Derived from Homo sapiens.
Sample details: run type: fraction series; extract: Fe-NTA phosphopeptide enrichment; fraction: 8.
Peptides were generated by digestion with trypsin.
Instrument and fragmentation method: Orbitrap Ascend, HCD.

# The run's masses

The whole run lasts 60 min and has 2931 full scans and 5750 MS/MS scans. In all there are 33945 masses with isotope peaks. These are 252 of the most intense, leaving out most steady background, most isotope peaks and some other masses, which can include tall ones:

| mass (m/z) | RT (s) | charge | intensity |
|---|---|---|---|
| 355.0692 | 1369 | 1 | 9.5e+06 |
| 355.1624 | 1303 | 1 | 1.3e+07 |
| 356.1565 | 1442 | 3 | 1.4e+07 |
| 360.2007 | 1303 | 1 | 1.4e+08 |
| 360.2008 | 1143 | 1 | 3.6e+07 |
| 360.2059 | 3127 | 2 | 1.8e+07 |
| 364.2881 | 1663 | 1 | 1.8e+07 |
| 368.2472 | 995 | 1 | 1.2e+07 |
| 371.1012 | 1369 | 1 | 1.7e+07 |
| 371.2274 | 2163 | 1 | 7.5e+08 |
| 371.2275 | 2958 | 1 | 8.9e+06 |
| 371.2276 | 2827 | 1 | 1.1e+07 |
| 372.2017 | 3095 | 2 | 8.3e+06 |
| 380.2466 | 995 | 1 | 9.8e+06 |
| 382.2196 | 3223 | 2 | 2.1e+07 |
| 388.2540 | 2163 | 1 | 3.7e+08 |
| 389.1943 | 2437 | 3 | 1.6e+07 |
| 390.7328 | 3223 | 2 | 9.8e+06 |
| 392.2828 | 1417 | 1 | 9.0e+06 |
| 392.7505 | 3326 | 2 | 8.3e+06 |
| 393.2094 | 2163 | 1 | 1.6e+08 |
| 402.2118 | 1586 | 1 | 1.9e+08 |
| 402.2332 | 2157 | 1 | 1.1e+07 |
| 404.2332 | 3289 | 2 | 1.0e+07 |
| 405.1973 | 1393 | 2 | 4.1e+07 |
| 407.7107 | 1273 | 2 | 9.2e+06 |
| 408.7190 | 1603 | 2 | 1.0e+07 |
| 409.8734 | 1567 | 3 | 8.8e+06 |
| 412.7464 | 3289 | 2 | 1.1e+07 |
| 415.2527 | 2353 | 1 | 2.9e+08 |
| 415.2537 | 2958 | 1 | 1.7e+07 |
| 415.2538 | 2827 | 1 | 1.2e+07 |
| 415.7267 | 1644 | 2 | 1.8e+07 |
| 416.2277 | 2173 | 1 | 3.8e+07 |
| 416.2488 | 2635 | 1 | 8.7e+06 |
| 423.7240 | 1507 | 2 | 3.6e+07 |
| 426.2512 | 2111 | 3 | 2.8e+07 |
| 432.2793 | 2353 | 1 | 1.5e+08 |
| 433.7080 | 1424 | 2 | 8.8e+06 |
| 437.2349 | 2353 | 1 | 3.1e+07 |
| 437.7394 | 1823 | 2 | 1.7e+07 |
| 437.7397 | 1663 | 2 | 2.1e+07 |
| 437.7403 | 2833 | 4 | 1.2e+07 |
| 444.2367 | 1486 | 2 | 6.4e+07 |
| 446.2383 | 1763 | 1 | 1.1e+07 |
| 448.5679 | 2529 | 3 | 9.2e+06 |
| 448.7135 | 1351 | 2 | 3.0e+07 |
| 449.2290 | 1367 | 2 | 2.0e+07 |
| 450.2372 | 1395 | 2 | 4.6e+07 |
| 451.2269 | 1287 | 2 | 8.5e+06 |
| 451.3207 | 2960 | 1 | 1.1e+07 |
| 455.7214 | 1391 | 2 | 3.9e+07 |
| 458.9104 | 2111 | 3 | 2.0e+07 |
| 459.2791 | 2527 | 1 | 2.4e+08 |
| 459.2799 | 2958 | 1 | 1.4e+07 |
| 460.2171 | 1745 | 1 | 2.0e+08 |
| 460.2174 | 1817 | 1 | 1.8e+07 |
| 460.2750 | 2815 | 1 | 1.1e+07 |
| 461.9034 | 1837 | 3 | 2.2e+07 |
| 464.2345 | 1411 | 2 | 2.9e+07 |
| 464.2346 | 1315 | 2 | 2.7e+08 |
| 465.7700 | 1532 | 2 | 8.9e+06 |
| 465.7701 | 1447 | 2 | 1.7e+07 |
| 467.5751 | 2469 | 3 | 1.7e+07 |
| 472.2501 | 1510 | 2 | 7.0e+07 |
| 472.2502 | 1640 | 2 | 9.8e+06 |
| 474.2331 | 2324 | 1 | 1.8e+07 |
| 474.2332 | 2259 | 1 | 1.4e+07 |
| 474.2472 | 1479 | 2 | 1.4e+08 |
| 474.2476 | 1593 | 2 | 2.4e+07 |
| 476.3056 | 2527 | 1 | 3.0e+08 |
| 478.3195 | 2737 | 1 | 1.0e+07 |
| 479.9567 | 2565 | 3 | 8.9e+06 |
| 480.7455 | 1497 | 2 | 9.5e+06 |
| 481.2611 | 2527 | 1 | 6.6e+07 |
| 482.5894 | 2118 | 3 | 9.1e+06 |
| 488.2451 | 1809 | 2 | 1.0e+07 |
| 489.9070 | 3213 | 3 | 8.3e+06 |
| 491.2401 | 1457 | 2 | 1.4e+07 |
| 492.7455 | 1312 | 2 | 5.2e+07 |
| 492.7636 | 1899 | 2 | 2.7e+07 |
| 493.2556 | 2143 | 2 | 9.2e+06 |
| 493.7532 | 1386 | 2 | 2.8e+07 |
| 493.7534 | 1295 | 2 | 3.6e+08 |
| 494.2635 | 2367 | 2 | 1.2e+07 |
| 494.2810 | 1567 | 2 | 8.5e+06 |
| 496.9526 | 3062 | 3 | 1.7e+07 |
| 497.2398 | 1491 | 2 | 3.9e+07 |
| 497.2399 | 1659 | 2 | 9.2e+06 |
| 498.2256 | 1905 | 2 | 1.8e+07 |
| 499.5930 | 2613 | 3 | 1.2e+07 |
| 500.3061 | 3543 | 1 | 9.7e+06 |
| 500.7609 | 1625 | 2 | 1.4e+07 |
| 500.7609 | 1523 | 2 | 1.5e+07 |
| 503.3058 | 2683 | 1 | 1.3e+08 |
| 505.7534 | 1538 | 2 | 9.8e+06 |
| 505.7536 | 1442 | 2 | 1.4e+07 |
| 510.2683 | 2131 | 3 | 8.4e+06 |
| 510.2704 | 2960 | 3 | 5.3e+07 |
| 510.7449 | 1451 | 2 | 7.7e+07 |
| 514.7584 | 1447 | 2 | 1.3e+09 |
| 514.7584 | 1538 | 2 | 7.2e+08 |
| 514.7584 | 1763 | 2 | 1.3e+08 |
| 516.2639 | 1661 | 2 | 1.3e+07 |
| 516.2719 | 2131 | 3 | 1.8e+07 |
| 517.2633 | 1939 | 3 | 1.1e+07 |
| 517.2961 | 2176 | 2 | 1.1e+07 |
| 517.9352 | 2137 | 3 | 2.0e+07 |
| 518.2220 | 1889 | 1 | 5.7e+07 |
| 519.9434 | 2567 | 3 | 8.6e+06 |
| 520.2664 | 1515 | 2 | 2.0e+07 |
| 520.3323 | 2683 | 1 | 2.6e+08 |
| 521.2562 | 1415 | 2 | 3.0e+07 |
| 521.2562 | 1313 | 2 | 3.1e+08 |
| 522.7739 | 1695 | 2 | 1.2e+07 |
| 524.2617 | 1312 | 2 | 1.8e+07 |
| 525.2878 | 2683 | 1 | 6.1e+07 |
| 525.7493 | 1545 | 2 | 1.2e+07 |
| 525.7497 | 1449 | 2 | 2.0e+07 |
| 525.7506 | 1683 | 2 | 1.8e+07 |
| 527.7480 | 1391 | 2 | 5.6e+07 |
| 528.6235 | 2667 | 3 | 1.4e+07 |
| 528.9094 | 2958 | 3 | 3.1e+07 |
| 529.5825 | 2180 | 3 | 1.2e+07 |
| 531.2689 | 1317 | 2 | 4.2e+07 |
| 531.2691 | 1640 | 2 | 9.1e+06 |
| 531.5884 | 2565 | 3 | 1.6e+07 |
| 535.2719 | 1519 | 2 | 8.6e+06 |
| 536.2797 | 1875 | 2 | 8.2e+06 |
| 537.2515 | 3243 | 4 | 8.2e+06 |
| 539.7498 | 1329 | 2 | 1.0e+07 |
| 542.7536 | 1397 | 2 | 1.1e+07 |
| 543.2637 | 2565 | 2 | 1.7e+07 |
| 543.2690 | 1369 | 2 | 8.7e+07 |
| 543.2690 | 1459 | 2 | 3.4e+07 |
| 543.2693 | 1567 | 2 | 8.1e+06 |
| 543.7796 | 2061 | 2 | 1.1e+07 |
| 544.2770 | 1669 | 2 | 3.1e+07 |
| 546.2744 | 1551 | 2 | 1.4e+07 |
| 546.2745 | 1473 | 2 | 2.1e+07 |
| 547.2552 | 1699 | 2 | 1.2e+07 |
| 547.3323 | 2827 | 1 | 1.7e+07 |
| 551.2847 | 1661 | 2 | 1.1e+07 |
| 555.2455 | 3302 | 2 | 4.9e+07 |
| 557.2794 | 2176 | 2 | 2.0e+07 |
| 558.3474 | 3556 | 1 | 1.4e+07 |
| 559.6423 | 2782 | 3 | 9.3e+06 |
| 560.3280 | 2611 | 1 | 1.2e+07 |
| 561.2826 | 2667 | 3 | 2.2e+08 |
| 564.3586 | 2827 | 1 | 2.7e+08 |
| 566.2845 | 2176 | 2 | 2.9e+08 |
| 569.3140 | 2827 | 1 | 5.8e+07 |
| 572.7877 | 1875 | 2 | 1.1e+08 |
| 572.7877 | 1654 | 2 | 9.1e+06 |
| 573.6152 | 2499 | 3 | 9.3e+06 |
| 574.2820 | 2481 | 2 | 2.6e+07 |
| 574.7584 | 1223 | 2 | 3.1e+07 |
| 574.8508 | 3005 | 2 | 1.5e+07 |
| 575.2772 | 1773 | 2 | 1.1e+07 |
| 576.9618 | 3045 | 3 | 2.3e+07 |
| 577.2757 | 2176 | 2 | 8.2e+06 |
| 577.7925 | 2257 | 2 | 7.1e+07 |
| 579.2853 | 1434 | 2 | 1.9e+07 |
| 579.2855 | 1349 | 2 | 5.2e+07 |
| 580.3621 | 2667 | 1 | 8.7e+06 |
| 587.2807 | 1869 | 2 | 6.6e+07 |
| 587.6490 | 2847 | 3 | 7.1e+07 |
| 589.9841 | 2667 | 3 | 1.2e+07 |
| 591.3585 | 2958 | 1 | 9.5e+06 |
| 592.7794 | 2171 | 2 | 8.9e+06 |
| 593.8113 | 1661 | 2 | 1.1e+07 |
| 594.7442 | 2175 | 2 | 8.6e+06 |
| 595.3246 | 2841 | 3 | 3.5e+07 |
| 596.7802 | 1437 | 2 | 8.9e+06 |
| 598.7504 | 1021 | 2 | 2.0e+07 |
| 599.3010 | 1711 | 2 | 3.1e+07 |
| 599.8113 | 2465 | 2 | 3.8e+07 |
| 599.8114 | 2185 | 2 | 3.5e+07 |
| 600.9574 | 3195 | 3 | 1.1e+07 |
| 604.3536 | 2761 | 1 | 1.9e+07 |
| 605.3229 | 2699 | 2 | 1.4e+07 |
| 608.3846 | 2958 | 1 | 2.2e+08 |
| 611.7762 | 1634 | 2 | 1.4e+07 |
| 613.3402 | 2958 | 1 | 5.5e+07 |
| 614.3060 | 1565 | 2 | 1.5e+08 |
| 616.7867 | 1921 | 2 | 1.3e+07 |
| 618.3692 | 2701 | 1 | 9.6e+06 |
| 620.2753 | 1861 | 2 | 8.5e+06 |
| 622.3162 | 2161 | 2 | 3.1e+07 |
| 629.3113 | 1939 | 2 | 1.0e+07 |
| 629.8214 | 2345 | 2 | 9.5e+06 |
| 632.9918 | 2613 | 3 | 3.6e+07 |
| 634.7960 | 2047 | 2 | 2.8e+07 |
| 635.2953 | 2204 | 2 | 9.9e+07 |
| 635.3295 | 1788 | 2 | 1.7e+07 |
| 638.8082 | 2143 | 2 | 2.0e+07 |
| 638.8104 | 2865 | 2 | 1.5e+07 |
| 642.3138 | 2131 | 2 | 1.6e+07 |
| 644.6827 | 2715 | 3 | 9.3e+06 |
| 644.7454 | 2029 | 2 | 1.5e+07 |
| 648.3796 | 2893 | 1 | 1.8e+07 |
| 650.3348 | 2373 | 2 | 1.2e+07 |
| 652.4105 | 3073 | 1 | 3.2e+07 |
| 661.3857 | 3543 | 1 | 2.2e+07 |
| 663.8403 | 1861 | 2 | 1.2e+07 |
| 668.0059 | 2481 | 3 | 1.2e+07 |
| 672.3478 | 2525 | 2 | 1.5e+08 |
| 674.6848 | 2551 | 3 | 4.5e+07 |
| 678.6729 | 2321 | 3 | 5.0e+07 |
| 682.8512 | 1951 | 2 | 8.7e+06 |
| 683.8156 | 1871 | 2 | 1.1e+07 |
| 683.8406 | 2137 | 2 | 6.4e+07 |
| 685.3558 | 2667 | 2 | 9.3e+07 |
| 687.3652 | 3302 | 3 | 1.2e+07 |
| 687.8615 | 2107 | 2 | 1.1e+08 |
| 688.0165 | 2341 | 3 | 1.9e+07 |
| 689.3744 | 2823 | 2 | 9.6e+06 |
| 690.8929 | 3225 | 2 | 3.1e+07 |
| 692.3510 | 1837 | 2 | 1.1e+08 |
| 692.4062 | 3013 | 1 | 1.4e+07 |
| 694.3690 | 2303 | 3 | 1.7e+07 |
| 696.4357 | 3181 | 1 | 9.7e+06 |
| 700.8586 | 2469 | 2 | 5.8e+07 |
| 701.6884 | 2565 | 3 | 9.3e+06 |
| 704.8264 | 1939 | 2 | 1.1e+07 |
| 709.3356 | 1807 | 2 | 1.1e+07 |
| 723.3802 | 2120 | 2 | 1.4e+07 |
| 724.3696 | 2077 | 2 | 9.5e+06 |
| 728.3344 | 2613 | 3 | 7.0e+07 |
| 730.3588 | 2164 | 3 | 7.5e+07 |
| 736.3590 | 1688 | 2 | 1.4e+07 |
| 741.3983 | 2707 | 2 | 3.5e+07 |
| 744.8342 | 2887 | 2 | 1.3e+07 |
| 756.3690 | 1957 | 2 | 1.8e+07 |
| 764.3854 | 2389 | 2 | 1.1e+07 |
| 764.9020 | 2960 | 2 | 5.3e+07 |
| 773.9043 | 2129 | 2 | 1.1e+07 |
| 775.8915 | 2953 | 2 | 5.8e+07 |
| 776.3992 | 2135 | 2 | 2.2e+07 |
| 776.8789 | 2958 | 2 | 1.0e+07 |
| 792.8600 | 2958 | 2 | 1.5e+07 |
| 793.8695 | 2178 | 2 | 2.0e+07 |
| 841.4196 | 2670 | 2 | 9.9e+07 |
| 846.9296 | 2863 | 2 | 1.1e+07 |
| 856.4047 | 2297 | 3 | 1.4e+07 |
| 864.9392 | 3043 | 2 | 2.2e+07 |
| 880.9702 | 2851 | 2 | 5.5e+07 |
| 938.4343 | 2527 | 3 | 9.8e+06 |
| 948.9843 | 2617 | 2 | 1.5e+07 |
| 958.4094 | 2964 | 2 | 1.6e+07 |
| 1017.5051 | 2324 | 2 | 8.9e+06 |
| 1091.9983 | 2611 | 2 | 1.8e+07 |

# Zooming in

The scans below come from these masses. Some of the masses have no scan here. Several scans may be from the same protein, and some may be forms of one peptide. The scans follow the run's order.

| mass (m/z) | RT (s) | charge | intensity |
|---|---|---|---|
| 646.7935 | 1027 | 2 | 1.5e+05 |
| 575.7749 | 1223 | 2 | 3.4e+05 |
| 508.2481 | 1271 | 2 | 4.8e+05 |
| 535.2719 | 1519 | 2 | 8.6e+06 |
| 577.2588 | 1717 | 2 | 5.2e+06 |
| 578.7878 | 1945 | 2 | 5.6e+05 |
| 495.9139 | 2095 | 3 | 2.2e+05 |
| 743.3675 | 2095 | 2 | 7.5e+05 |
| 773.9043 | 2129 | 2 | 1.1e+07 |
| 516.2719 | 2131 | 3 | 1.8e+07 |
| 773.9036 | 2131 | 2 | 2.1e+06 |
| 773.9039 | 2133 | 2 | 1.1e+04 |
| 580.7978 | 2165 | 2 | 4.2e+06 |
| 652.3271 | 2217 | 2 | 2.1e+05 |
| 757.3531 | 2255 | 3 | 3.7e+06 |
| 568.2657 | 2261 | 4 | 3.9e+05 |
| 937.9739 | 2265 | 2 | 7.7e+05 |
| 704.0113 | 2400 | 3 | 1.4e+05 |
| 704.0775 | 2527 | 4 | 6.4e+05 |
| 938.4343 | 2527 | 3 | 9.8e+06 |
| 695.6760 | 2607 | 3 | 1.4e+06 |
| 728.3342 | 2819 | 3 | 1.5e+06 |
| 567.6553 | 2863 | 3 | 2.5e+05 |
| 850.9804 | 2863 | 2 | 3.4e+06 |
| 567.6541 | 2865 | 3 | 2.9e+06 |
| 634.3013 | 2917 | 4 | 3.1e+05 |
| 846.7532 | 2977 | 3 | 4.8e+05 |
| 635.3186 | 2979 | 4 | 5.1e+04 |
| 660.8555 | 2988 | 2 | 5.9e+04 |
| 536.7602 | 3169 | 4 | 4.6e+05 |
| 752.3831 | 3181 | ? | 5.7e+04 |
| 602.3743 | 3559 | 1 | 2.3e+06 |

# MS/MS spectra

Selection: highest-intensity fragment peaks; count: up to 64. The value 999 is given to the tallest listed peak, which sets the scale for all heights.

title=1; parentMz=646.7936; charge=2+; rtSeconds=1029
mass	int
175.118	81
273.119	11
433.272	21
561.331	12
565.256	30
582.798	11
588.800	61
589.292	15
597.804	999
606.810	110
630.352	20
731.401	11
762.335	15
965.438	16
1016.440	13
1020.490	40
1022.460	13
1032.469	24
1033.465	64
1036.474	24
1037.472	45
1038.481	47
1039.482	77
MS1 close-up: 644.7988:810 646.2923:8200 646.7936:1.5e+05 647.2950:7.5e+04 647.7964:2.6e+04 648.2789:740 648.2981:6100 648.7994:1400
Matched peaks:
| m/z | ion |
|---|---|
| 175.118 | y1 |
| 565.256 | y5 |
| 433.272 | b1 |
| 561.331 | b2 |
| 273.119 | y2-NH3 |
| 762.335 | y7-H3PO4 |
| 630.352 | b3-H3PO4 |
| 731.401 | b4-H3PO4 |
| 1020.490 | b7-H3PO4 |
| 597.804 | precursor-H3PO4 2+ |
ID: [TMTpro]-QQS[Phospho]TSSDR, fairly confident, 95%

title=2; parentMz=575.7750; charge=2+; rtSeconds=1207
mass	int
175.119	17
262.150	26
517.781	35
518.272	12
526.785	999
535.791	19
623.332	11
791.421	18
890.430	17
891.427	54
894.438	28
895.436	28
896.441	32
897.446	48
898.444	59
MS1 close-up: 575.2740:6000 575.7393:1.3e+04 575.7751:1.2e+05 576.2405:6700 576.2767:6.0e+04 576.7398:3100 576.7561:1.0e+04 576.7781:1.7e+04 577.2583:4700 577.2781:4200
Matched peaks:
| m/z | ion |
|---|---|
| 175.119 | y1 |
| 262.150 | y2 |
| 623.332 | b4 |
| 791.421 | b6-H3PO4 |
| 526.785 | precursor-H3PO4 2+ |
ID: [TMTpro]-SGSSVS[Phospho]SR, leaning, 75%; another sequence or form, doubtful, 25%

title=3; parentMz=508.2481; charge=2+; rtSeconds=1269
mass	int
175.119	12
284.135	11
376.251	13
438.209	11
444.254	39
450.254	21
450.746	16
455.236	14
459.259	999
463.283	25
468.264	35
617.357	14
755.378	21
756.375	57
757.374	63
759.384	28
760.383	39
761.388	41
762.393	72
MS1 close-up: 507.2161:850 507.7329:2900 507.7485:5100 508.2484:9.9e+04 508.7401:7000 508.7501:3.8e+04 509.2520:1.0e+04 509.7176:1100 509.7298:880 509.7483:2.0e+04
Matched peaks:
| m/z | ion |
|---|---|
| 175.119 | y1 |
| 376.251 | b1 |
| 463.283 | b2 |
| 617.357 | b4 |
| 455.236 | y5-H3PO4 |
| 459.259 | precursor-H3PO4 2+ |
ID: [TMTpro]-ASPGGS[Phospho]R, confident, 98%

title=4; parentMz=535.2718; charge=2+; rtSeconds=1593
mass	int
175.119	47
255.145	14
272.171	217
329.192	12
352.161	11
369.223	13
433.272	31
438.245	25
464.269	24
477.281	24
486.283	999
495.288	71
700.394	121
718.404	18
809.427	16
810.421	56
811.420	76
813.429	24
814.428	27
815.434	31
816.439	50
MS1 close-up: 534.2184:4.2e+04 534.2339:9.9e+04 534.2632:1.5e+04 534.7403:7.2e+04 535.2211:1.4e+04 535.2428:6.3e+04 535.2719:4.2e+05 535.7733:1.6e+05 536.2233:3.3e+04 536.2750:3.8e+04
Matched peaks:
| m/z | ion |
|---|---|
| 175.119 | y1 |
| 272.171 | y2 |
| 369.223 | y3 |
| 255.145 | y2-NH3 |
| 438.245 | y4-H3PO4 |
| 700.394 | b5-H3PO4 |
| 486.283 | precursor-H3PO4 2+ |
ID: [TMTpro]-TAGS[Phospho]PPR, doubtful, 35%; another sequence or form, leaning, 65%

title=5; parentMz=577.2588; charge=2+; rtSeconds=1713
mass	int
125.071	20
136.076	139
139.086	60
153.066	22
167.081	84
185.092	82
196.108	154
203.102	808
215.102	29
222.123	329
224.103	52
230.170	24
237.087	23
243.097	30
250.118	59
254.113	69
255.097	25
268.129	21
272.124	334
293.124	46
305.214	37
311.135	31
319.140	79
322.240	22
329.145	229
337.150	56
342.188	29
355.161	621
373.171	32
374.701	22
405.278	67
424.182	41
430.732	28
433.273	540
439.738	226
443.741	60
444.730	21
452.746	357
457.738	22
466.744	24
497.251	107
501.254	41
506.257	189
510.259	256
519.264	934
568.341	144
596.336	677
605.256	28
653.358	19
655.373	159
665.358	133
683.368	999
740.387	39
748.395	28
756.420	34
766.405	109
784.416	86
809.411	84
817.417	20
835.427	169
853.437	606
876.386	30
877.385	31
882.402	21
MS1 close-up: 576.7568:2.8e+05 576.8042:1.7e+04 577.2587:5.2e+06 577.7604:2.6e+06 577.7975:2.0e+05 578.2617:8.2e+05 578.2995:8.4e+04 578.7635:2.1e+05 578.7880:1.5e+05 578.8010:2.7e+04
Matched peaks:
| m/z | ion |
|---|---|
| 203.102 | y2 |
| 433.273 | b1 |
| 596.336 | b2 |
| 683.368 | b3 |
| 784.416 | b4 |
| 185.092 | y2-H2O |
| 272.124 | y3-H3PO4 |
| 373.171 | y4-H3PO4 |
| 665.358 | b3-H2O |
| 766.405 | b4-H2O |
| 853.437 | b5-H3PO4 |
| 405.278 | a1 |
| 568.341 | a2 |
| 655.373 | a3 |
| 756.420 | a4 |
| 136.076 | imm Y |
| 305.214 | cleaved tag |
ID: [TMTpro]-QYSTS[Phospho]PS, confident, 98%

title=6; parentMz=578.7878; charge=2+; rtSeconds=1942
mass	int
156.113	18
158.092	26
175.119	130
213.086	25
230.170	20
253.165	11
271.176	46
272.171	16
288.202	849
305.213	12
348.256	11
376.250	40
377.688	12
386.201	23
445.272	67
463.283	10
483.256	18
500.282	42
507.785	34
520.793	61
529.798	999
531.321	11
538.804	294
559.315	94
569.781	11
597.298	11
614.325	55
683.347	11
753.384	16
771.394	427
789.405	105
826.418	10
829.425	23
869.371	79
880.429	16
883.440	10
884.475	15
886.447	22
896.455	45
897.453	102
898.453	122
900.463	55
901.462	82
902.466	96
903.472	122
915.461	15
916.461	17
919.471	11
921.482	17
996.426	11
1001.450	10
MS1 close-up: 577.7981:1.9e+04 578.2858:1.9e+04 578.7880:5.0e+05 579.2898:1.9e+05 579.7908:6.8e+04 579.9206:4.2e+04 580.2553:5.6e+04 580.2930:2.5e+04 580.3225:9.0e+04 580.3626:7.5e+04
Matched peaks:
| m/z | ion |
|---|---|
| 175.119 | y1 |
| 288.202 | y2 |
| 500.282 | y4 |
| 614.325 | y5 |
| 376.250 | b1 |
| 869.371 | b5 |
| 158.092 | y1-NH3 |
| 271.176 | y2-NH3 |
| 386.201 | y3-NH3 |
| 483.256 | y4-NH3 |
| 597.298 | y5-NH3 |
| 683.347 | y6-H3PO4 |
| 445.272 | b2-H3PO4 |
| 559.315 | b3-H3PO4 |
| 771.394 | b5-H3PO4 |
| 884.475 | b6-H3PO4 |
| 348.256 | a1 |
| 529.798 | precursor-H3PO4 2+ |
| 569.781 | precursor-H2O 2+ |
| 213.086 | internal-PD |
| 305.213 | cleaved tag |
ID: [TMTpro]-AS[Phospho]NPDLR, confident, 99%

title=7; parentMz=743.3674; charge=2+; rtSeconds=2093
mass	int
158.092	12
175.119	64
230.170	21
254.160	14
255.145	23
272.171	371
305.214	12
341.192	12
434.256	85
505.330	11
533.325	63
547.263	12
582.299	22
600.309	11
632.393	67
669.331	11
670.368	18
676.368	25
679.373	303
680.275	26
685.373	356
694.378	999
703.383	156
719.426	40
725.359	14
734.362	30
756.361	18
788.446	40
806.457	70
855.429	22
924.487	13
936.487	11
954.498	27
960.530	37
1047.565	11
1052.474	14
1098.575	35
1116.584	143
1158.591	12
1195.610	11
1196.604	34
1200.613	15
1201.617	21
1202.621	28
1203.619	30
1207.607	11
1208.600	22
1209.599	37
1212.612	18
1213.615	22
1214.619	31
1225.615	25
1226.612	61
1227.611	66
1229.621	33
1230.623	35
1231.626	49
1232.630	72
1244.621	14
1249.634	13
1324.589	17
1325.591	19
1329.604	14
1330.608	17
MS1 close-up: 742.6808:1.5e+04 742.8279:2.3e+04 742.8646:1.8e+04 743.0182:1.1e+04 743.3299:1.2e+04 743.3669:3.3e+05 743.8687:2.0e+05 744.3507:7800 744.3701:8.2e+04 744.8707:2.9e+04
Matched peaks:
| m/z | ion |
|---|---|
| 175.119 | y1 |
| 272.171 | y2 |
| 680.275 | y6 |
| 1052.474 | y10 |
| 434.256 | b1 |
| 533.325 | b2 |
| 632.393 | b3 |
| 719.426 | b4 |
| 806.457 | b5 |
| 960.530 | b7 |
| 1047.565 | b8 |
| 158.092 | y1-NH3 |
| 254.160 | y2-H2O |
| 255.145 | y2-NH3 |
| 341.192 | y3-H3PO4 |
| 582.299 | y6-H3PO4 |
| 669.331 | y7-H3PO4 |
| 756.361 | y8-H3PO4 |
| 855.429 | y9-H3PO4 |
| 954.498 | y10-H3PO4 |
| 788.446 | b5-H2O |
| 1116.584 | b9-H3PO4 |
| 505.330 | a2 |
| 694.378 | precursor-H3PO4 2+ |
| 734.362 | precursor-H2O 2+ |
| 305.214 | cleaved tag |
ID: [TMTpro]-EVVSSPGSS[Phospho]PR, confident, 99%

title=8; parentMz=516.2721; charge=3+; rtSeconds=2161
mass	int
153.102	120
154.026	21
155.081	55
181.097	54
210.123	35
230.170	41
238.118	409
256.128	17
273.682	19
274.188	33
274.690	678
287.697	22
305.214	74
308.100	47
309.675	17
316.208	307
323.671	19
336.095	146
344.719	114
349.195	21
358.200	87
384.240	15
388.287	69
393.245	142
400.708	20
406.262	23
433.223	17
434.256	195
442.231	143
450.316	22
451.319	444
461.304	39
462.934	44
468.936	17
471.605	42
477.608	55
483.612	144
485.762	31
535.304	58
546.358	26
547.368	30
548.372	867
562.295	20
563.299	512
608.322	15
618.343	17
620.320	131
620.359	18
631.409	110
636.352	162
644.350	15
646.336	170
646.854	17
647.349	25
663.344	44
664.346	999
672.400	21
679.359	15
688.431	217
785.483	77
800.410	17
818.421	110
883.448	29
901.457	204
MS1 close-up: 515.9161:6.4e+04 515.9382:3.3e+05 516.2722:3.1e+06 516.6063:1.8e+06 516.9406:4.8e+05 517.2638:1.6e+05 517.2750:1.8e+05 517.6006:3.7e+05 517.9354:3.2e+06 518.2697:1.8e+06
Matched peaks:
| m/z | ion |
|---|---|
| 451.319 | y1 |
| 548.372 | y2 |
| 274.690 | y2 2+ |
| 442.231 | y5 2+ |
| 434.256 | b1 |
| 563.299 | b2 |
| 664.346 | b3 |
| 818.421 | b5 |
| 631.409 | y3-H3PO4 |
| 316.208 | y3-H3PO4 2+ |
| 688.431 | y4-H3PO4 |
| 344.719 | y4-H3PO4 2+ |
| 785.483 | y5-H3PO4 |
| 393.245 | y5-H3PO4 2+ |
| 646.336 | b3-H2O |
| 800.410 | b5-H2O |
| 901.457 | b6-H3PO4 |
| 406.262 | a1 |
| 535.304 | a2 |
| 636.352 | a3 |
| 483.612 | precursor-H3PO4 3+ |
| 155.081 | internal-PG |
| 238.118 | internal-TPG-H2O |
| 256.128 | internal-TPG |
| 336.095 | internal-PGT[Phospho] |
| 305.214 | cleaved tag |
ID: [TMTpro]-EETPGT[Phospho]PK[TMTpro], confident, 99%

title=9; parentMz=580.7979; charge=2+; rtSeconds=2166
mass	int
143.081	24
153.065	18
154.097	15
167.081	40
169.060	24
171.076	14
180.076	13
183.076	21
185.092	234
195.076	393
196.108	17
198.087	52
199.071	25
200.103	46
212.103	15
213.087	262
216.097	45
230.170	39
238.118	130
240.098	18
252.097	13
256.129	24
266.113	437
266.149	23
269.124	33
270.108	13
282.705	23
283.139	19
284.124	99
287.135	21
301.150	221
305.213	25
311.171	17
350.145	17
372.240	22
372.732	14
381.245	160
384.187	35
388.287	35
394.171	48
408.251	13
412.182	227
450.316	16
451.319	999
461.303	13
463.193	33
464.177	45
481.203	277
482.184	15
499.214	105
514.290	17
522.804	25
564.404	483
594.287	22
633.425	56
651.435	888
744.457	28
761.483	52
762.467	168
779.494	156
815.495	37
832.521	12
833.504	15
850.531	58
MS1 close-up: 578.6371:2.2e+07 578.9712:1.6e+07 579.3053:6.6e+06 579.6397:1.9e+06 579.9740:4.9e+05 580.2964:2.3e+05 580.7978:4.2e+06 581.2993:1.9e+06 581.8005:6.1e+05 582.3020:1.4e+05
Matched peaks:
| m/z | ion |
|---|---|
| 451.319 | y1 |
| 564.404 | y2 |
| 651.435 | y3 |
| 779.494 | y4 |
| 850.531 | y5 |
| 633.425 | y3-H2O |
| 761.483 | y4-H2O |
| 762.467 | y4-NH3 |
| 381.245 | y4-H2O 2+ |
| 832.521 | y5-H2O |
| 833.504 | y5-NH3 |
| 213.087 | b2-H3PO4 |
| 284.124 | b3-H3PO4 |
| 412.182 | b4-H3PO4 |
| 499.214 | b5-H3PO4 |
| 198.087 | internal-QS-H2O |
| 200.103 | internal-AQ |
| 216.097 | internal-QS |
| 269.124 | internal-AQS-H2O |
| 283.139 | internal-TAQ-H2O |
| 287.135 | internal-AQS |
| 301.150 | internal-TAQ |
| 305.213 | cleaved tag |
ID: [Acetyl]-S[Phospho]TAQSLK[TMTpro], leaning, 75%; [Acetyl]-ST[Phospho]AQSLK[TMTpro], doubtful, 25%
The doubt is over which residue is modified.

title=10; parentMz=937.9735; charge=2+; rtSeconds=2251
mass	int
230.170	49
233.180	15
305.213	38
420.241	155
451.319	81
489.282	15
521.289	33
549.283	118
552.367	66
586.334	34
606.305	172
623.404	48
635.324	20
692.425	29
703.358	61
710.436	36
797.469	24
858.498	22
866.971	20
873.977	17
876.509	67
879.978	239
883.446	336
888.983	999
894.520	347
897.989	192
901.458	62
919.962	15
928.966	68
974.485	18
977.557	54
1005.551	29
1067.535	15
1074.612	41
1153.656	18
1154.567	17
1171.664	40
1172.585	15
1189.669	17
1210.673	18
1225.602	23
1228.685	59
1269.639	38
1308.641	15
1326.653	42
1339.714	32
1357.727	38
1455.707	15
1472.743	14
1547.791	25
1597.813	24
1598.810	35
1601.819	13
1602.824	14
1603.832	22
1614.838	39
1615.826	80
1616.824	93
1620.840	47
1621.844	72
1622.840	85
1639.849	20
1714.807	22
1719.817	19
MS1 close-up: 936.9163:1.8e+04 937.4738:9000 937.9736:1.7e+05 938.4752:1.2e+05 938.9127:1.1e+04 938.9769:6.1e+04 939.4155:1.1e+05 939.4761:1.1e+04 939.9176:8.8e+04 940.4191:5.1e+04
Matched peaks:
| m/z | ion |
|---|---|
| 451.319 | y1 |
| 552.367 | y2 |
| 623.404 | y3 |
| 710.436 | y4 |
| 797.469 | y5 |
| 894.520 | y6 |
| 1172.585 | y8 |
| 1269.639 | y9 |
| 635.324 | y9 2+ |
| 1326.653 | y10 |
| 1455.707 | y11 |
| 420.241 | b1 |
| 549.283 | b2 |
| 606.305 | b3 |
| 703.358 | b4 |
| 692.425 | y4-H2O |
| 876.509 | y6-H2O |
| 977.557 | y7-H3PO4 |
| 489.282 | y7-H3PO4 2+ |
| 1074.612 | y8-H3PO4 |
| 1171.664 | y9-H3PO4 |
| 586.334 | y9-H3PO4 2+ |
| 1228.685 | y10-H3PO4 |
| 1308.641 | y10-H2O |
| 1357.727 | y11-H3PO4 |
| 883.446 | b6-H3PO4 |
| 1067.535 | b8-H3PO4 |
| 1154.567 | b9-H3PO4 |
| 1225.602 | b10-H3PO4 |
| 521.289 | a2 |
| 888.983 | precursor-H3PO4 2+ |
| 928.966 | precursor-H2O 2+ |
| 305.213 | cleaved tag |
ID: [TMTpro]-DEGPPT[Phospho]PSSATK[TMTpro], leaning, 80%; [TMTpro]-DEGPPTPS[Phospho]SATK[TMTpro], doubtful, 15%
The doubt is over which residue is modified.

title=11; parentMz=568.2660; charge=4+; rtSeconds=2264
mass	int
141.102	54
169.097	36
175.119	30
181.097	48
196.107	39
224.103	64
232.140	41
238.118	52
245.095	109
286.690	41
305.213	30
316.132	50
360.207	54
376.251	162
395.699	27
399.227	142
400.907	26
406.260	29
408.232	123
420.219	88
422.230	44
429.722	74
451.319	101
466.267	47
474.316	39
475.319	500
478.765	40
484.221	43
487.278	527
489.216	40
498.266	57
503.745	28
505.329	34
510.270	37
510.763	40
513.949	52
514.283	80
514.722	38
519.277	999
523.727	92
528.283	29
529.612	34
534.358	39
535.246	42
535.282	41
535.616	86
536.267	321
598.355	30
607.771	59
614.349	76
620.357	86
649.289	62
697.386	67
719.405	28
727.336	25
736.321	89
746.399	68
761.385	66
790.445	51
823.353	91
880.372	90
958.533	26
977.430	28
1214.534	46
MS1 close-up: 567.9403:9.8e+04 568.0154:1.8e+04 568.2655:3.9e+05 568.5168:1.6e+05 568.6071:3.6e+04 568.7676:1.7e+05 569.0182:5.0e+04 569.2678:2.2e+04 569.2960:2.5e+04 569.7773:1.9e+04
Matched peaks:
| m/z | ion |
|---|---|
| 175.119 | y1 |
| 420.219 | y4 |
| 535.246 | y5 |
| 649.289 | y6 |
| 736.321 | y7 |
| 823.353 | y8 |
| 880.372 | y9 |
| 977.430 | y10 |
| 489.216 | y10 2+ |
| 376.251 | b1 |
| 475.319 | b2 |
| 719.405 | b4 |
| 790.445 | b5 |
| 958.533 | b7 |
| 523.727 | y11-H3PO4 2+ |
| 1214.534 | y13-H3PO4 |
| 607.771 | y13-H3PO4 2+ |
| 727.336 | y16-H3PO4 2+ |
| 316.132 | internal-PM[Oxidation]A |
| 484.221 | internal-PM[Oxidation]APA |
| 305.213 | cleaved tag |
ID: [TMTpro]-AVPM[Oxidation]APAPAS[Phospho]PGSSNDSSAR, confident, 99%

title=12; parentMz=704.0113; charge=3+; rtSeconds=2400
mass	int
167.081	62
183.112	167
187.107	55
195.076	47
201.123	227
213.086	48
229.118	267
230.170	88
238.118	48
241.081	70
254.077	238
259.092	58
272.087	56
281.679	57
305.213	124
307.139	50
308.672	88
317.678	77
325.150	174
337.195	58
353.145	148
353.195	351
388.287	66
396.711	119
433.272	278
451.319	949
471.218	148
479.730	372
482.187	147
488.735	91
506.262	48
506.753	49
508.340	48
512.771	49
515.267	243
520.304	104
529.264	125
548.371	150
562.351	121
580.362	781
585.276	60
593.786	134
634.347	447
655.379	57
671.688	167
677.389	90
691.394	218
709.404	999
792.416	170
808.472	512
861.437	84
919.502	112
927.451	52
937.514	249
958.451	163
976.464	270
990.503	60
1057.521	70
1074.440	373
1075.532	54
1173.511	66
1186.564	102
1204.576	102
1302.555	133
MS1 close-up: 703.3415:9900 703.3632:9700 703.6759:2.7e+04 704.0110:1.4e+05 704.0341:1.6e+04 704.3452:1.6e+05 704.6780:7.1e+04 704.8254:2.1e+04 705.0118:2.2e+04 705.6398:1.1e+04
Matched peaks:
| m/z | ion |
|---|---|
| 451.319 | y1 |
| 580.362 | y2 |
| 709.404 | y3 |
| 808.472 | y4 |
| 937.514 | y5 |
| 433.272 | b1 |
| 520.304 | b2 |
| 634.347 | b3 |
| 792.416 | b5 |
| 1074.440 | b7 |
| 1173.511 | b8 |
| 1302.555 | b9 |
| 562.351 | y2-H2O |
| 281.679 | y2-H2O 2+ |
| 691.394 | y3-H2O |
| 919.502 | y5-H2O |
| 861.437 | b6-H3PO4 |
| 976.464 | b7-H3PO4 |
| 1075.532 | b8-H3PO4 |
| 1204.576 | b9-H3PO4 |
| 201.123 | internal-VE-CO |
| 229.118 | internal-VE |
| 241.081 | internal-EE-H2O |
| 259.092 | internal-EE |
| 305.213 | cleaved tag |
ID: [TMTpro]-QSNASS[Phospho]DVEVEEK[TMTpro], confident, 98%

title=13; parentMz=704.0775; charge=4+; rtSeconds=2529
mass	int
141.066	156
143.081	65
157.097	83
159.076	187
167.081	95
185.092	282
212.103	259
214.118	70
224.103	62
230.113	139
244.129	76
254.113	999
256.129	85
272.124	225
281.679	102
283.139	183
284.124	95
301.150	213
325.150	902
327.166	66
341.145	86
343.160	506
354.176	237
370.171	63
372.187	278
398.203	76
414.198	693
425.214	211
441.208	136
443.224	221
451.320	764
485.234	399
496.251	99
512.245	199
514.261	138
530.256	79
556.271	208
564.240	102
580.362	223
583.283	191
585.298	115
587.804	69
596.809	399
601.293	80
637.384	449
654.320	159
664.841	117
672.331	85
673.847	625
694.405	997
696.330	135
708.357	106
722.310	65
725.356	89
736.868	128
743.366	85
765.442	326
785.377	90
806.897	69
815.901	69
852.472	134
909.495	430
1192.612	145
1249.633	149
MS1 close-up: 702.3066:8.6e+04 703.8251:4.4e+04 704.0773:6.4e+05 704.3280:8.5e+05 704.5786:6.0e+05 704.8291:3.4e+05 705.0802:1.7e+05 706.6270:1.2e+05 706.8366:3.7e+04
Matched peaks:
| m/z | ion |
|---|---|
| 451.320 | y1 |
| 580.362 | y2 |
| 637.384 | y3 |
| 694.405 | y4 |
| 765.442 | y5 |
| 852.472 | y6 |
| 909.495 | y7 |
| 1192.612 | y10 |
| 596.809 | y10 2+ |
| 1249.633 | y11 |
| 673.847 | y12 2+ |
| 185.092 | b2 |
| 272.124 | b3 |
| 343.160 | b4 |
| 414.198 | b5 |
| 485.234 | b6 |
| 556.271 | b7 |
| 785.377 | b10 |
| 281.679 | y2-H2O 2+ |
| 587.804 | y10-H2O 2+ |
| 664.841 | y12-H2O 2+ |
| 708.357 | y13-H3PO4 2+ |
| 736.868 | y14-H3PO4 2+ |
| 815.901 | y16-H3PO4 2+ |
| 167.081 | b2-H2O |
| 254.113 | b3-H2O |
| 325.150 | b4-H2O |
| 696.330 | b9-H2O |
| 157.097 | a2 |
| 244.129 | a3 |
| 141.066 | internal-AS-H2O |
| 143.081 | internal-AA |
| 159.076 | internal-AS |
| 212.103 | internal-GPG |
| 214.118 | internal-AAA |
| 230.113 | internal-ASA |
| 284.124 | internal-PGE |
| 301.150 | internal-ASAA |
| 341.145 | internal-GPGE |
ID: [Acetyl]-AASAAAASAAAASAASGS[Phospho]PGPGEGSAGGEK[TMTpro], fairly confident, 95%

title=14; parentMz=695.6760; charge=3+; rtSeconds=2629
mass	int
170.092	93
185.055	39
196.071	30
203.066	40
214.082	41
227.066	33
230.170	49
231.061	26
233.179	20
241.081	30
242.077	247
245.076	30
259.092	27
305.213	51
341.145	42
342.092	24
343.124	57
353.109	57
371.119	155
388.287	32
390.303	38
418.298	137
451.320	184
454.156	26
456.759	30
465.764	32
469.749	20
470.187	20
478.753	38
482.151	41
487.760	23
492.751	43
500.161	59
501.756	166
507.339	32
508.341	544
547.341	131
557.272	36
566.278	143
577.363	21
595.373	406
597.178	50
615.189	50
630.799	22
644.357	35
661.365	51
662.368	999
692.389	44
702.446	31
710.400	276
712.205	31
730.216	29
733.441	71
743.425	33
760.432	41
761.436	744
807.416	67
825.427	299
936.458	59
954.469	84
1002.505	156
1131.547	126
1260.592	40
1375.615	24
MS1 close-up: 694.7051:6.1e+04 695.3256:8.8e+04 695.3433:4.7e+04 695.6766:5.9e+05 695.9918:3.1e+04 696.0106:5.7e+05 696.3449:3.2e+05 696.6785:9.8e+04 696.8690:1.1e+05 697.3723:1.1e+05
Matched peaks:
| m/z | ion |
|---|---|
| 451.320 | y1 |
| 508.341 | y2 |
| 595.373 | y3 |
| 710.400 | y4 |
| 825.427 | y5 |
| 954.469 | y6 |
| 418.298 | b1 |
| 547.341 | b2 |
| 662.368 | b3 |
| 761.436 | b4 |
| 1002.505 | b7 |
| 1131.547 | b8 |
| 1260.592 | b9 |
| 1375.615 | b10 |
| 577.363 | y3-H2O |
| 692.389 | y4-H2O |
| 807.416 | y5-H2O |
| 936.458 | y6-H2O |
| 644.357 | b3-H2O |
| 743.425 | b4-H2O |
| 390.303 | a1 |
| 733.441 | a4 |
| 185.055 | internal-S[Dehydrated]D |
| 203.066 | internal-DS |
| 227.066 | internal-ED-H2O |
| 231.061 | internal-DD |
| 241.081 | internal-EE-H2O |
| 242.077 | internal-GS[Dehydrated]D |
| 245.076 | internal-ED |
| 259.092 | internal-EE |
| 341.145 | internal-DVGS[Dehydrated] |
| 371.119 | internal-GS[Dehydrated]DE |
| 305.213 | cleaved tag |
ID: [TMTpro]-IEDVGS[Dehydrated]DEEDDSGK[TMTpro], fairly confident, 85%; another sequence or form, doubtful, 15%

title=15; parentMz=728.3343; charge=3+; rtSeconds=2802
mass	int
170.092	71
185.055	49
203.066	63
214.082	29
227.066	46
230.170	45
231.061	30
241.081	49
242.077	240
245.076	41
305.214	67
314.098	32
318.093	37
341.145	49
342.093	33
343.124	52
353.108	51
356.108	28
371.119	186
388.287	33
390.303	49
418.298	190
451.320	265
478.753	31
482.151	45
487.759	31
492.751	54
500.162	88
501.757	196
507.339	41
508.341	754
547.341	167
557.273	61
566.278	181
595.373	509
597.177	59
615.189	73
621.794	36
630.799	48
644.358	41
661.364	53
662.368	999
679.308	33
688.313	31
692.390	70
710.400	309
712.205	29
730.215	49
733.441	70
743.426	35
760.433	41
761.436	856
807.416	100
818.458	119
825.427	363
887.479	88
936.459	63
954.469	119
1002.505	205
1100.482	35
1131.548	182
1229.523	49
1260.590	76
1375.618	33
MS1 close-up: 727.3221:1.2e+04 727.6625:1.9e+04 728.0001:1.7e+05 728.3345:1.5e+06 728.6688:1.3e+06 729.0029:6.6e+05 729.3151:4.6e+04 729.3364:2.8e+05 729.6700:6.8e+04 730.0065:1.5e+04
Compared with scan 14, this peptide measures about 97.97 Da heavier. Shared peaks include scan 14's b3, b4, y1, y2, y3, y4, y5 and y6. Shifted by that mass: scan 14's b7 to 1100.482, b8 to 1229.523.
Matched peaks:
| m/z | ion |
|---|---|
| 451.320 | y1 |
| 508.341 | y2 |
| 595.373 | y3 |
| 710.400 | y4 |
| 825.427 | y5 |
| 954.469 | y6 |
| 418.298 | b1 |
| 547.341 | b2 |
| 662.368 | b3 |
| 761.436 | b4 |
| 818.458 | b5 |
| 1100.482 | b7 |
| 1229.523 | b8 |
| 692.390 | y4-H2O |
| 807.416 | y5-H2O |
| 936.459 | y6-H2O |
| 644.358 | b3-H2O |
| 743.426 | b4-H2O |
| 887.479 | b6-H3PO4 |
| 1002.505 | b7-H3PO4 |
| 1131.548 | b8-H3PO4 |
| 1260.590 | b9-H3PO4 |
| 1375.618 | b10-H3PO4 |
| 390.303 | a1 |
| 733.441 | a4 |
| 185.055 | internal-DS-H2O |
| 203.066 | internal-DS |
| 227.066 | internal-ED-H2O |
| 231.061 | internal-DD |
| 245.076 | internal-ED |
| 318.093 | internal-DDS |
| 305.214 | cleaved tag |
ID: [TMTpro]-IEDVGS[Phospho]DEEDDSGK[TMTpro], confident, 99%

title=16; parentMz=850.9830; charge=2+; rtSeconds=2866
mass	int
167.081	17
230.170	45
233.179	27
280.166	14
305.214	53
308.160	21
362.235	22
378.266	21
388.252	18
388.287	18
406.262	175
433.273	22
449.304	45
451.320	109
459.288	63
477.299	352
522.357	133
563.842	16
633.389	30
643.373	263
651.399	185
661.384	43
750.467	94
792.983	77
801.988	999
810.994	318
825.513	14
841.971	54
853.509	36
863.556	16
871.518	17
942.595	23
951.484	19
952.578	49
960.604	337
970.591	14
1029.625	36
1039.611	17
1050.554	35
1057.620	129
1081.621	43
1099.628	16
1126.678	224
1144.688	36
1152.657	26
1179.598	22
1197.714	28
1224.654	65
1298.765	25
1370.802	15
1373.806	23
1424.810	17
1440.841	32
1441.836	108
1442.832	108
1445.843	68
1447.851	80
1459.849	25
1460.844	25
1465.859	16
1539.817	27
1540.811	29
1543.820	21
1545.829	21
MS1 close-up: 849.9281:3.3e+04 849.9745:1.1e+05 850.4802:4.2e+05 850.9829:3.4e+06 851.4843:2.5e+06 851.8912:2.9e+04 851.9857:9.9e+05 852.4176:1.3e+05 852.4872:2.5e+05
Matched peaks:
| m/z | ion |
|---|---|
| 451.320 | y1 |
| 522.357 | y2 |
| 651.399 | y3 |
| 750.467 | y4 |
| 863.556 | y5 |
| 960.604 | y6 |
| 1224.654 | y8 |
| 406.262 | b1 |
| 477.299 | b2 |
| 951.484 | b6 |
| 1050.554 | b7 |
| 1179.598 | b8 |
| 633.389 | y3-H2O |
| 942.595 | y6-H2O |
| 1029.625 | y7-H3PO4 |
| 1126.678 | y8-H3PO4 |
| 563.842 | y8-H3PO4 2+ |
| 1197.714 | y9-H3PO4 |
| 459.288 | b2-H2O |
| 643.373 | b4-H3PO4 |
| 853.509 | b6-H3PO4 |
| 952.578 | b7-H3PO4 |
| 1081.621 | b8-H3PO4 |
| 1152.657 | b9-H3PO4 |
| 378.266 | a1 |
| 449.304 | a2 |
| 801.988 | precursor-H3PO4 2+ |
| 841.971 | precursor-H2O 2+ |
| 305.214 | cleaved tag |
ID: [TMTpro]-TAPS[Phospho]PLVEAK[TMTpro], fairly confident, 90%

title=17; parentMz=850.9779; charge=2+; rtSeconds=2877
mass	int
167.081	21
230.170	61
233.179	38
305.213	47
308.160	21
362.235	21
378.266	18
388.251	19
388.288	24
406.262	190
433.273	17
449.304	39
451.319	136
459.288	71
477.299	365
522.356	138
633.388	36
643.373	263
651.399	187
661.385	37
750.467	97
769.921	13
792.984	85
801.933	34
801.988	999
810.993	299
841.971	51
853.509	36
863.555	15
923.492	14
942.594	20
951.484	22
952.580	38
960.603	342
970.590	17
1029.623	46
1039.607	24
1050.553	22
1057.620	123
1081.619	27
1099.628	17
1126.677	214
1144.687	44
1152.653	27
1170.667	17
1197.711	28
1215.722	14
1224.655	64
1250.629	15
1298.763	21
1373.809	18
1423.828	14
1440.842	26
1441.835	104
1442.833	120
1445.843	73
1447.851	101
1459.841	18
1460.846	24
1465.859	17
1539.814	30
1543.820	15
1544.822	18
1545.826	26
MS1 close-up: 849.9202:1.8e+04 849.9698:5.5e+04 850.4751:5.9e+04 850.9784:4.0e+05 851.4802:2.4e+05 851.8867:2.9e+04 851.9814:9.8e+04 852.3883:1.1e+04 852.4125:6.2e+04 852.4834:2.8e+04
The same precursor as scan 16 and at about the same time. Recurring here: that scan's b7, y1, y2, y3, y4, y5, y6 and y8.
Matched peaks:
| m/z | ion |
|---|---|
| 451.319 | y1 |
| 522.356 | y2 |
| 651.399 | y3 |
| 750.467 | y4 |
| 863.555 | y5 |
| 960.603 | y6 |
| 1224.655 | y8 |
| 406.262 | b1 |
| 477.299 | b2 |
| 951.484 | b6 |
| 1050.553 | b7 |
| 1250.629 | b9 |
| 633.388 | y3-H2O |
| 942.594 | y6-H2O |
| 1029.623 | y7-H3PO4 |
| 1126.677 | y8-H3PO4 |
| 1197.711 | y9-H3PO4 |
| 459.288 | b2-H2O |
| 643.373 | b4-H3PO4 |
| 853.509 | b6-H3PO4 |
| 952.580 | b7-H3PO4 |
| 1081.619 | b8-H3PO4 |
| 1152.653 | b9-H3PO4 |
| 378.266 | a1 |
| 449.304 | a2 |
| 923.492 | a6 |
| 801.988 | precursor-H3PO4 2+ |
| 841.971 | precursor-H2O 2+ |
| 305.213 | cleaved tag |
ID: [TMTpro]-TAPS[Phospho]PLVEAK[TMTpro], confident, 99%

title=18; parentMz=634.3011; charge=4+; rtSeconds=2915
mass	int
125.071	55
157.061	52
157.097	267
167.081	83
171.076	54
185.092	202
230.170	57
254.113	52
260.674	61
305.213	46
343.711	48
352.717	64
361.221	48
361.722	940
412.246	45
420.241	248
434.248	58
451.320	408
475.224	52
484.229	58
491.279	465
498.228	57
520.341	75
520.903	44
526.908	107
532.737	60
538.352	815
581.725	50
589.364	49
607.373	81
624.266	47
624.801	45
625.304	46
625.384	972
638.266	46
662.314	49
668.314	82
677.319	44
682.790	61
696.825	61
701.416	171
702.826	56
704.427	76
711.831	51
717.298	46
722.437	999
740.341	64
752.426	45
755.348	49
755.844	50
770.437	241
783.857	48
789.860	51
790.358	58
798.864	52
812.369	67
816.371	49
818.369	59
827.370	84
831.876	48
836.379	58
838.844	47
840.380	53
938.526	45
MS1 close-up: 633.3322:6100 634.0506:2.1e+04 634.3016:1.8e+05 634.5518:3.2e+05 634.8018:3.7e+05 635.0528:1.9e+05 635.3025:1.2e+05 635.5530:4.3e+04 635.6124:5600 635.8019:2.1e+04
Matched peaks:
| m/z | ion |
|---|---|
| 451.320 | y1 |
| 538.352 | y2 |
| 625.384 | y3 |
| 722.437 | y4 |
| 361.722 | y4 2+ |
| 412.246 | y5 2+ |
| 420.241 | b1 |
| 491.279 | b2 |
| 520.341 | y2-H2O |
| 260.674 | y2-H2O 2+ |
| 607.373 | y3-H2O |
| 704.427 | y4-H2O |
| 352.717 | y4-H2O 2+ |
| 157.097 | internal-PS-CO |
| 167.081 | internal-PS-H2O |
| 185.092 | internal-PS |
| 305.213 | cleaved tag |
ID: [TMTpro]-DAPT[Phospho]S[Phospho]PASVASSSSTPSSK[TMTpro] selected as M+2, doubtful, 25%; [TMTpro]-DAPTS[Phospho]PAS[Phospho]VASSSSTPSSK[TMTpro] selected as M+2, doubtful, 20%; [TMTpro]-DAPTS[Phospho]PASVAS[Phospho]SSSTPSSK[TMTpro] selected as M+2, doubtful, 10%; [TMTpro]-DAPTS[Phospho]PASVASS[Phospho]SSTPSSK[TMTpro] selected as M+2, doubtful, 5%; another sequence or form, tentative, 40%
The doubt is over which residue is modified.

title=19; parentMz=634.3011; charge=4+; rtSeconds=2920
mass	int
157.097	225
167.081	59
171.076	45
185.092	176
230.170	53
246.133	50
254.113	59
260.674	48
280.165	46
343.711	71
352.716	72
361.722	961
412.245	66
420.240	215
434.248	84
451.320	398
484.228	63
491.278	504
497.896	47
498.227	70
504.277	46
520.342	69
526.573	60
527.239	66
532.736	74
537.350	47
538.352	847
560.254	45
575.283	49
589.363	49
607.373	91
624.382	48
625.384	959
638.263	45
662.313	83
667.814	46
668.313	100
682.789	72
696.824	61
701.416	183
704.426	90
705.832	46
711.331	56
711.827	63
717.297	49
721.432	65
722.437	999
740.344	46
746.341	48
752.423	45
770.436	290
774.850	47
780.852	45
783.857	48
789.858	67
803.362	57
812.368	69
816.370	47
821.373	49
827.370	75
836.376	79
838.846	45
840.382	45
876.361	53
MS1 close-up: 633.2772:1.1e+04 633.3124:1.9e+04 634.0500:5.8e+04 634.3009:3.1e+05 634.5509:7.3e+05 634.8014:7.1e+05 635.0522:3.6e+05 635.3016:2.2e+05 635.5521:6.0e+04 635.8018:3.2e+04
Matched peaks:
| m/z | ion |
|---|---|
| 451.320 | y1 |
| 538.352 | y2 |
| 625.384 | y3 |
| 722.437 | y4 |
| 361.722 | y4 2+ |
| 412.245 | y5 2+ |
| 420.240 | b1 |
| 491.278 | b2 |
| 520.342 | y2-H2O |
| 260.674 | y2-H2O 2+ |
| 607.373 | y3-H2O |
| 704.426 | y4-H2O |
| 352.716 | y4-H2O 2+ |
| 157.097 | internal-PS-CO |
| 167.081 | internal-PS-H2O |
| 185.092 | internal-PS |
ID: [TMTpro]-DAPT[Phospho]S[Phospho]PASVASSSSTPSSK[TMTpro] selected as M+2, doubtful, 25%; [TMTpro]-DAPTS[Phospho]PAS[Phospho]VASSSSTPSSK[TMTpro] selected as M+2, doubtful, 20%; [TMTpro]-DAPTS[Phospho]PASVAS[Phospho]SSSTPSSK[TMTpro] selected as M+2, doubtful, 10%; [TMTpro]-DAPTS[Phospho]PASVASS[Phospho]SSTPSSK[TMTpro] selected as M+2, doubtful, 5%; another sequence or form, tentative, 40%
The doubt is over which residue is modified.

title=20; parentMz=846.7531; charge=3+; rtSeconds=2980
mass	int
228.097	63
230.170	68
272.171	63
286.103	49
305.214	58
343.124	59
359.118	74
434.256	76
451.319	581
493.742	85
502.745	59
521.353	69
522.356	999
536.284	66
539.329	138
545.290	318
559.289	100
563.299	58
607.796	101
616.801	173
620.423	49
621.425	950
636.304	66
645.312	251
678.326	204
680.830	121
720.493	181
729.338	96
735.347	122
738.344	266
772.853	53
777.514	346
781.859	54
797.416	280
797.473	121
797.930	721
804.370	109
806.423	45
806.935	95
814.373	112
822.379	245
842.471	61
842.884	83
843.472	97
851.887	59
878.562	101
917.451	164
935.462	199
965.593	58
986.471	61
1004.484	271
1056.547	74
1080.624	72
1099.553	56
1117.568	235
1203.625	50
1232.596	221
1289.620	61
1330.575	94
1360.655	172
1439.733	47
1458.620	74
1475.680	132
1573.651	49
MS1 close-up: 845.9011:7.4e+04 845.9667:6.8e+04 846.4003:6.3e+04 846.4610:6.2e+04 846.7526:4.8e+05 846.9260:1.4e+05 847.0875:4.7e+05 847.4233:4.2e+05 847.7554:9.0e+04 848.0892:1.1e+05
Matched peaks:
| m/z | ion |
|---|---|
| 451.319 | y1 |
| 522.356 | y2 |
| 621.425 | y3 |
| 720.493 | y4 |
| 777.514 | y5 |
| 878.562 | y6 |
| 965.593 | y7 |
| 1080.624 | y8 |
| 434.256 | b1 |
| 563.299 | b2 |
| 678.326 | b3 |
| 735.347 | b4 |
| 822.379 | b5 |
| 935.462 | b6 |
| 1330.575 | b9 |
| 1458.620 | b11 |
| 1573.651 | b12 |
| 545.290 | b2-H2O |
| 804.370 | b5-H2O |
| 917.451 | b6-H2O |
| 1004.484 | b7-H3PO4 |
| 1117.568 | b8-H3PO4 |
| 1232.596 | b9-H3PO4 |
| 1289.620 | b10-H3PO4 |
| 1360.655 | b11-H3PO4 |
| 1475.680 | b12-H3PO4 |
| 359.118 | internal-DGAD |
| 305.214 | cleaved tag |
ID: [TMTpro]-EEDGSLS[Phospho]LDGADSTGVVAK[TMTpro], confident, 99%

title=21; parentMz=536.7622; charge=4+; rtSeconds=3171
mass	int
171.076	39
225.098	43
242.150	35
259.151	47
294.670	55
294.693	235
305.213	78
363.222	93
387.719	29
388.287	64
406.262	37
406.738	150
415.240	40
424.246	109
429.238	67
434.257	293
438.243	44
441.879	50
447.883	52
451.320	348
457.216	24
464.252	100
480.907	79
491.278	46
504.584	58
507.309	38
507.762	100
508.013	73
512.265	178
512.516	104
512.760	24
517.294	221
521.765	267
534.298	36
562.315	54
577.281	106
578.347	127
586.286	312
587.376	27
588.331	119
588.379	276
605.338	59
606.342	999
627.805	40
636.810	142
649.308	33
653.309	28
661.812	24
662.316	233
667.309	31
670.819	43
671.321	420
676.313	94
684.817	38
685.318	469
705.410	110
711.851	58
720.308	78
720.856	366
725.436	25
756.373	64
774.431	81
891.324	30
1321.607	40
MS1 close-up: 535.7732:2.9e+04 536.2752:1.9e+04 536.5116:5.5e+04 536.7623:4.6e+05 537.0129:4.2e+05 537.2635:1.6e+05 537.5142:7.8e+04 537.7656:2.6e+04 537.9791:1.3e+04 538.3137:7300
Matched peaks:
| m/z | ion |
|---|---|
| 451.320 | y1 |
| 588.379 | y2 |
| 294.693 | y2 2+ |
| 725.436 | y3 |
| 363.222 | y3 2+ |
| 406.738 | y4 2+ |
| 464.252 | y5 2+ |
| 521.765 | y6 2+ |
| 586.286 | y7 2+ |
| 636.810 | y8 2+ |
| 720.308 | y9 2+ |
| 434.257 | b1 |
| 606.342 | b3 |
| 705.410 | b4 |
| 512.760 | y6-H2O 2+ |
| 577.281 | y7-H2O 2+ |
| 627.805 | y8-H2O 2+ |
| 671.321 | y9-H3PO4 2+ |
| 720.856 | y10-H3PO4 2+ |
| 756.373 | y11-H3PO4 2+ |
| 517.294 | b2-H2O |
| 588.331 | b3-H2O |
| 774.431 | b5-H3PO4 |
| 1321.607 | b10-H3PO4 |
| 406.262 | a1 |
| 507.309 | a2 |
| 578.347 | a3 |
| 512.265 | precursor-H3PO4 4+ |
| 225.098 | internal-SH |
| 305.213 | cleaved tag |
| 512.516 | precursor-H3PO4 4+ M+1 |
ID: [TMTpro]-ETAVS[Phospho]TEDDSHHK[TMTpro], leaning, 80%; [TMTpro]-ETAVST[Phospho]EDDSHHK[TMTpro], doubtful, 5%
The doubt is over which residue is modified.

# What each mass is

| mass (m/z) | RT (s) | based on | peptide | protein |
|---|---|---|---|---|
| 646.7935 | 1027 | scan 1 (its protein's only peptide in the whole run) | [TMTpro]-QQS[Phospho]TSSDR | MYO1E (rests on one peptide) |
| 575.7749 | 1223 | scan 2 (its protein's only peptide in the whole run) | [TMTpro]-SGSSVS[Phospho]SR (uncertain) | PPHLN1, if the peptide is right (rests on one peptide) |
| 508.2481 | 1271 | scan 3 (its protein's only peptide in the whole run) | [TMTpro]-ASPGGS[Phospho]R | NSMF (rests on one peptide) |
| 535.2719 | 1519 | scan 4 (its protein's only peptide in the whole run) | [TMTpro]-TAGS[Phospho]PPR (only a guess) | EDNRB, if the peptide is right (rests on one peptide) |
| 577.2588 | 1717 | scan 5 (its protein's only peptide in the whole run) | [TMTpro]-QYSTS[Phospho]PS | RUFY3 (or a close relative) (rests on one peptide) |
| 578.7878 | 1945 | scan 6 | [TMTpro]-AS[Phospho]NPDLR | TNIK (or a close relative) |
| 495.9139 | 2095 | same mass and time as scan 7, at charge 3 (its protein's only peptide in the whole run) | [TMTpro]-EVVSSPGSS[Phospho]PR | SPEG (rests on one peptide) |
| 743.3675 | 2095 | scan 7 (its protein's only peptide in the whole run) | [TMTpro]-EVVSSPGSS[Phospho]PR | SPEG (rests on one peptide) |
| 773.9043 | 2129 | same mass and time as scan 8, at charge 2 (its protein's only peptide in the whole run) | [TMTpro]-EETPGT[Phospho]PK[TMTpro] | SEC62 (rests on one peptide) |
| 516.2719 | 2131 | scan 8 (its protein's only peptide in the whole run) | [TMTpro]-EETPGT[Phospho]PK[TMTpro] | SEC62 (rests on one peptide) |
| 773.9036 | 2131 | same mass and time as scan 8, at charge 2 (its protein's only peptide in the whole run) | [TMTpro]-EETPGT[Phospho]PK[TMTpro] | SEC62 (rests on one peptide) |
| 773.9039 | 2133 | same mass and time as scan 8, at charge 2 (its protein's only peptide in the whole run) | [TMTpro]-EETPGT[Phospho]PK[TMTpro] | SEC62 (rests on one peptide) |
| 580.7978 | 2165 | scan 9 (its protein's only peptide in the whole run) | [Acetyl]-S[Phospho]TAQSLK[TMTpro] (site uncertain) | ACYP2 (rests on one peptide) |
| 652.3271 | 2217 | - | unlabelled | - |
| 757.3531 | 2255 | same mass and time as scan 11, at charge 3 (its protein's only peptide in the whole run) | [TMTpro]-AVPM[Oxidation]APAPAS[Phospho]PGSSNDSSAR | MAP1S (rests on one peptide) |
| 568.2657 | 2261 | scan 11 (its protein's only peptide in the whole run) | [TMTpro]-AVPM[Oxidation]APAPAS[Phospho]PGSSNDSSAR | MAP1S (rests on one peptide) |
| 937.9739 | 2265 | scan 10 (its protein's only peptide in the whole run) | [TMTpro]-DEGPPT[Phospho]PSSATK[TMTpro] (site uncertain) | OSBPL5 (rests on one peptide) |
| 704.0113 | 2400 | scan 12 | [TMTpro]-QSNASS[Phospho]DVEVEEK[TMTpro] | PSIP1 |
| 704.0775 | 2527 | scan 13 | [Acetyl]-AASAAAASAAAASAASGS[Phospho]PGPGEGSAGGEK[TMTpro] | TRIM28 |
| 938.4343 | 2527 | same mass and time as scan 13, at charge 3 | [Acetyl]-AASAAAASAAAASAASGS[Phospho]PGPGEGSAGGEK[TMTpro] | TRIM28 |
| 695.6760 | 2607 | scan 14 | [TMTpro]-IEDVGS[Dehydrated]DEEDDSGK[TMTpro] | HSP90AB1 (or a close relative) |
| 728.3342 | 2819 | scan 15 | [TMTpro]-IEDVGS[Phospho]DEEDDSGK[TMTpro] | HSP90AB1 (or a close relative) |
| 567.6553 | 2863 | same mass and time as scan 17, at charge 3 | [TMTpro]-TAPS[Phospho]PLVEAK[TMTpro] | DENND1A |
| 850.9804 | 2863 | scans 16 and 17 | [TMTpro]-TAPS[Phospho]PLVEAK[TMTpro] | DENND1A |
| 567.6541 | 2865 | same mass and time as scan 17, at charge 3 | [TMTpro]-TAPS[Phospho]PLVEAK[TMTpro] | DENND1A |
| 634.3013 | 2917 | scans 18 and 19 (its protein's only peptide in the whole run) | [TMTpro]-DAPT[Phospho]S[Phospho]PASVASSSSTPSSK[TMTpro] selected as M+2 (only a guess) | TLE3, if the peptide is right (rests on one peptide) |
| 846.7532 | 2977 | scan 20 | [TMTpro]-EEDGSLS[Phospho]LDGADSTGVVAK[TMTpro] | TRIM28 |
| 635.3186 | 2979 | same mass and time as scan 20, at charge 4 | [TMTpro]-EEDGSLS[Phospho]LDGADSTGVVAK[TMTpro] | TRIM28 |
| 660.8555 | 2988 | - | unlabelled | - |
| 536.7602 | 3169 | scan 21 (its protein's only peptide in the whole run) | [TMTpro]-ETAVS[Phospho]TEDDSHHK[TMTpro] (site uncertain) | SPARCL1 (rests on one peptide) |
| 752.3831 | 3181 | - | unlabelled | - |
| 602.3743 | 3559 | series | probably an ethoxylated polymer, in a series with steps of C2H4O | - |

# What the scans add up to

- Scans 13 and 20: 2 peptides of Transcription intermediary factor 1-beta (TRIM28, Q13263). These scans cover residues 2-31 and 677-695 of its 835 residues.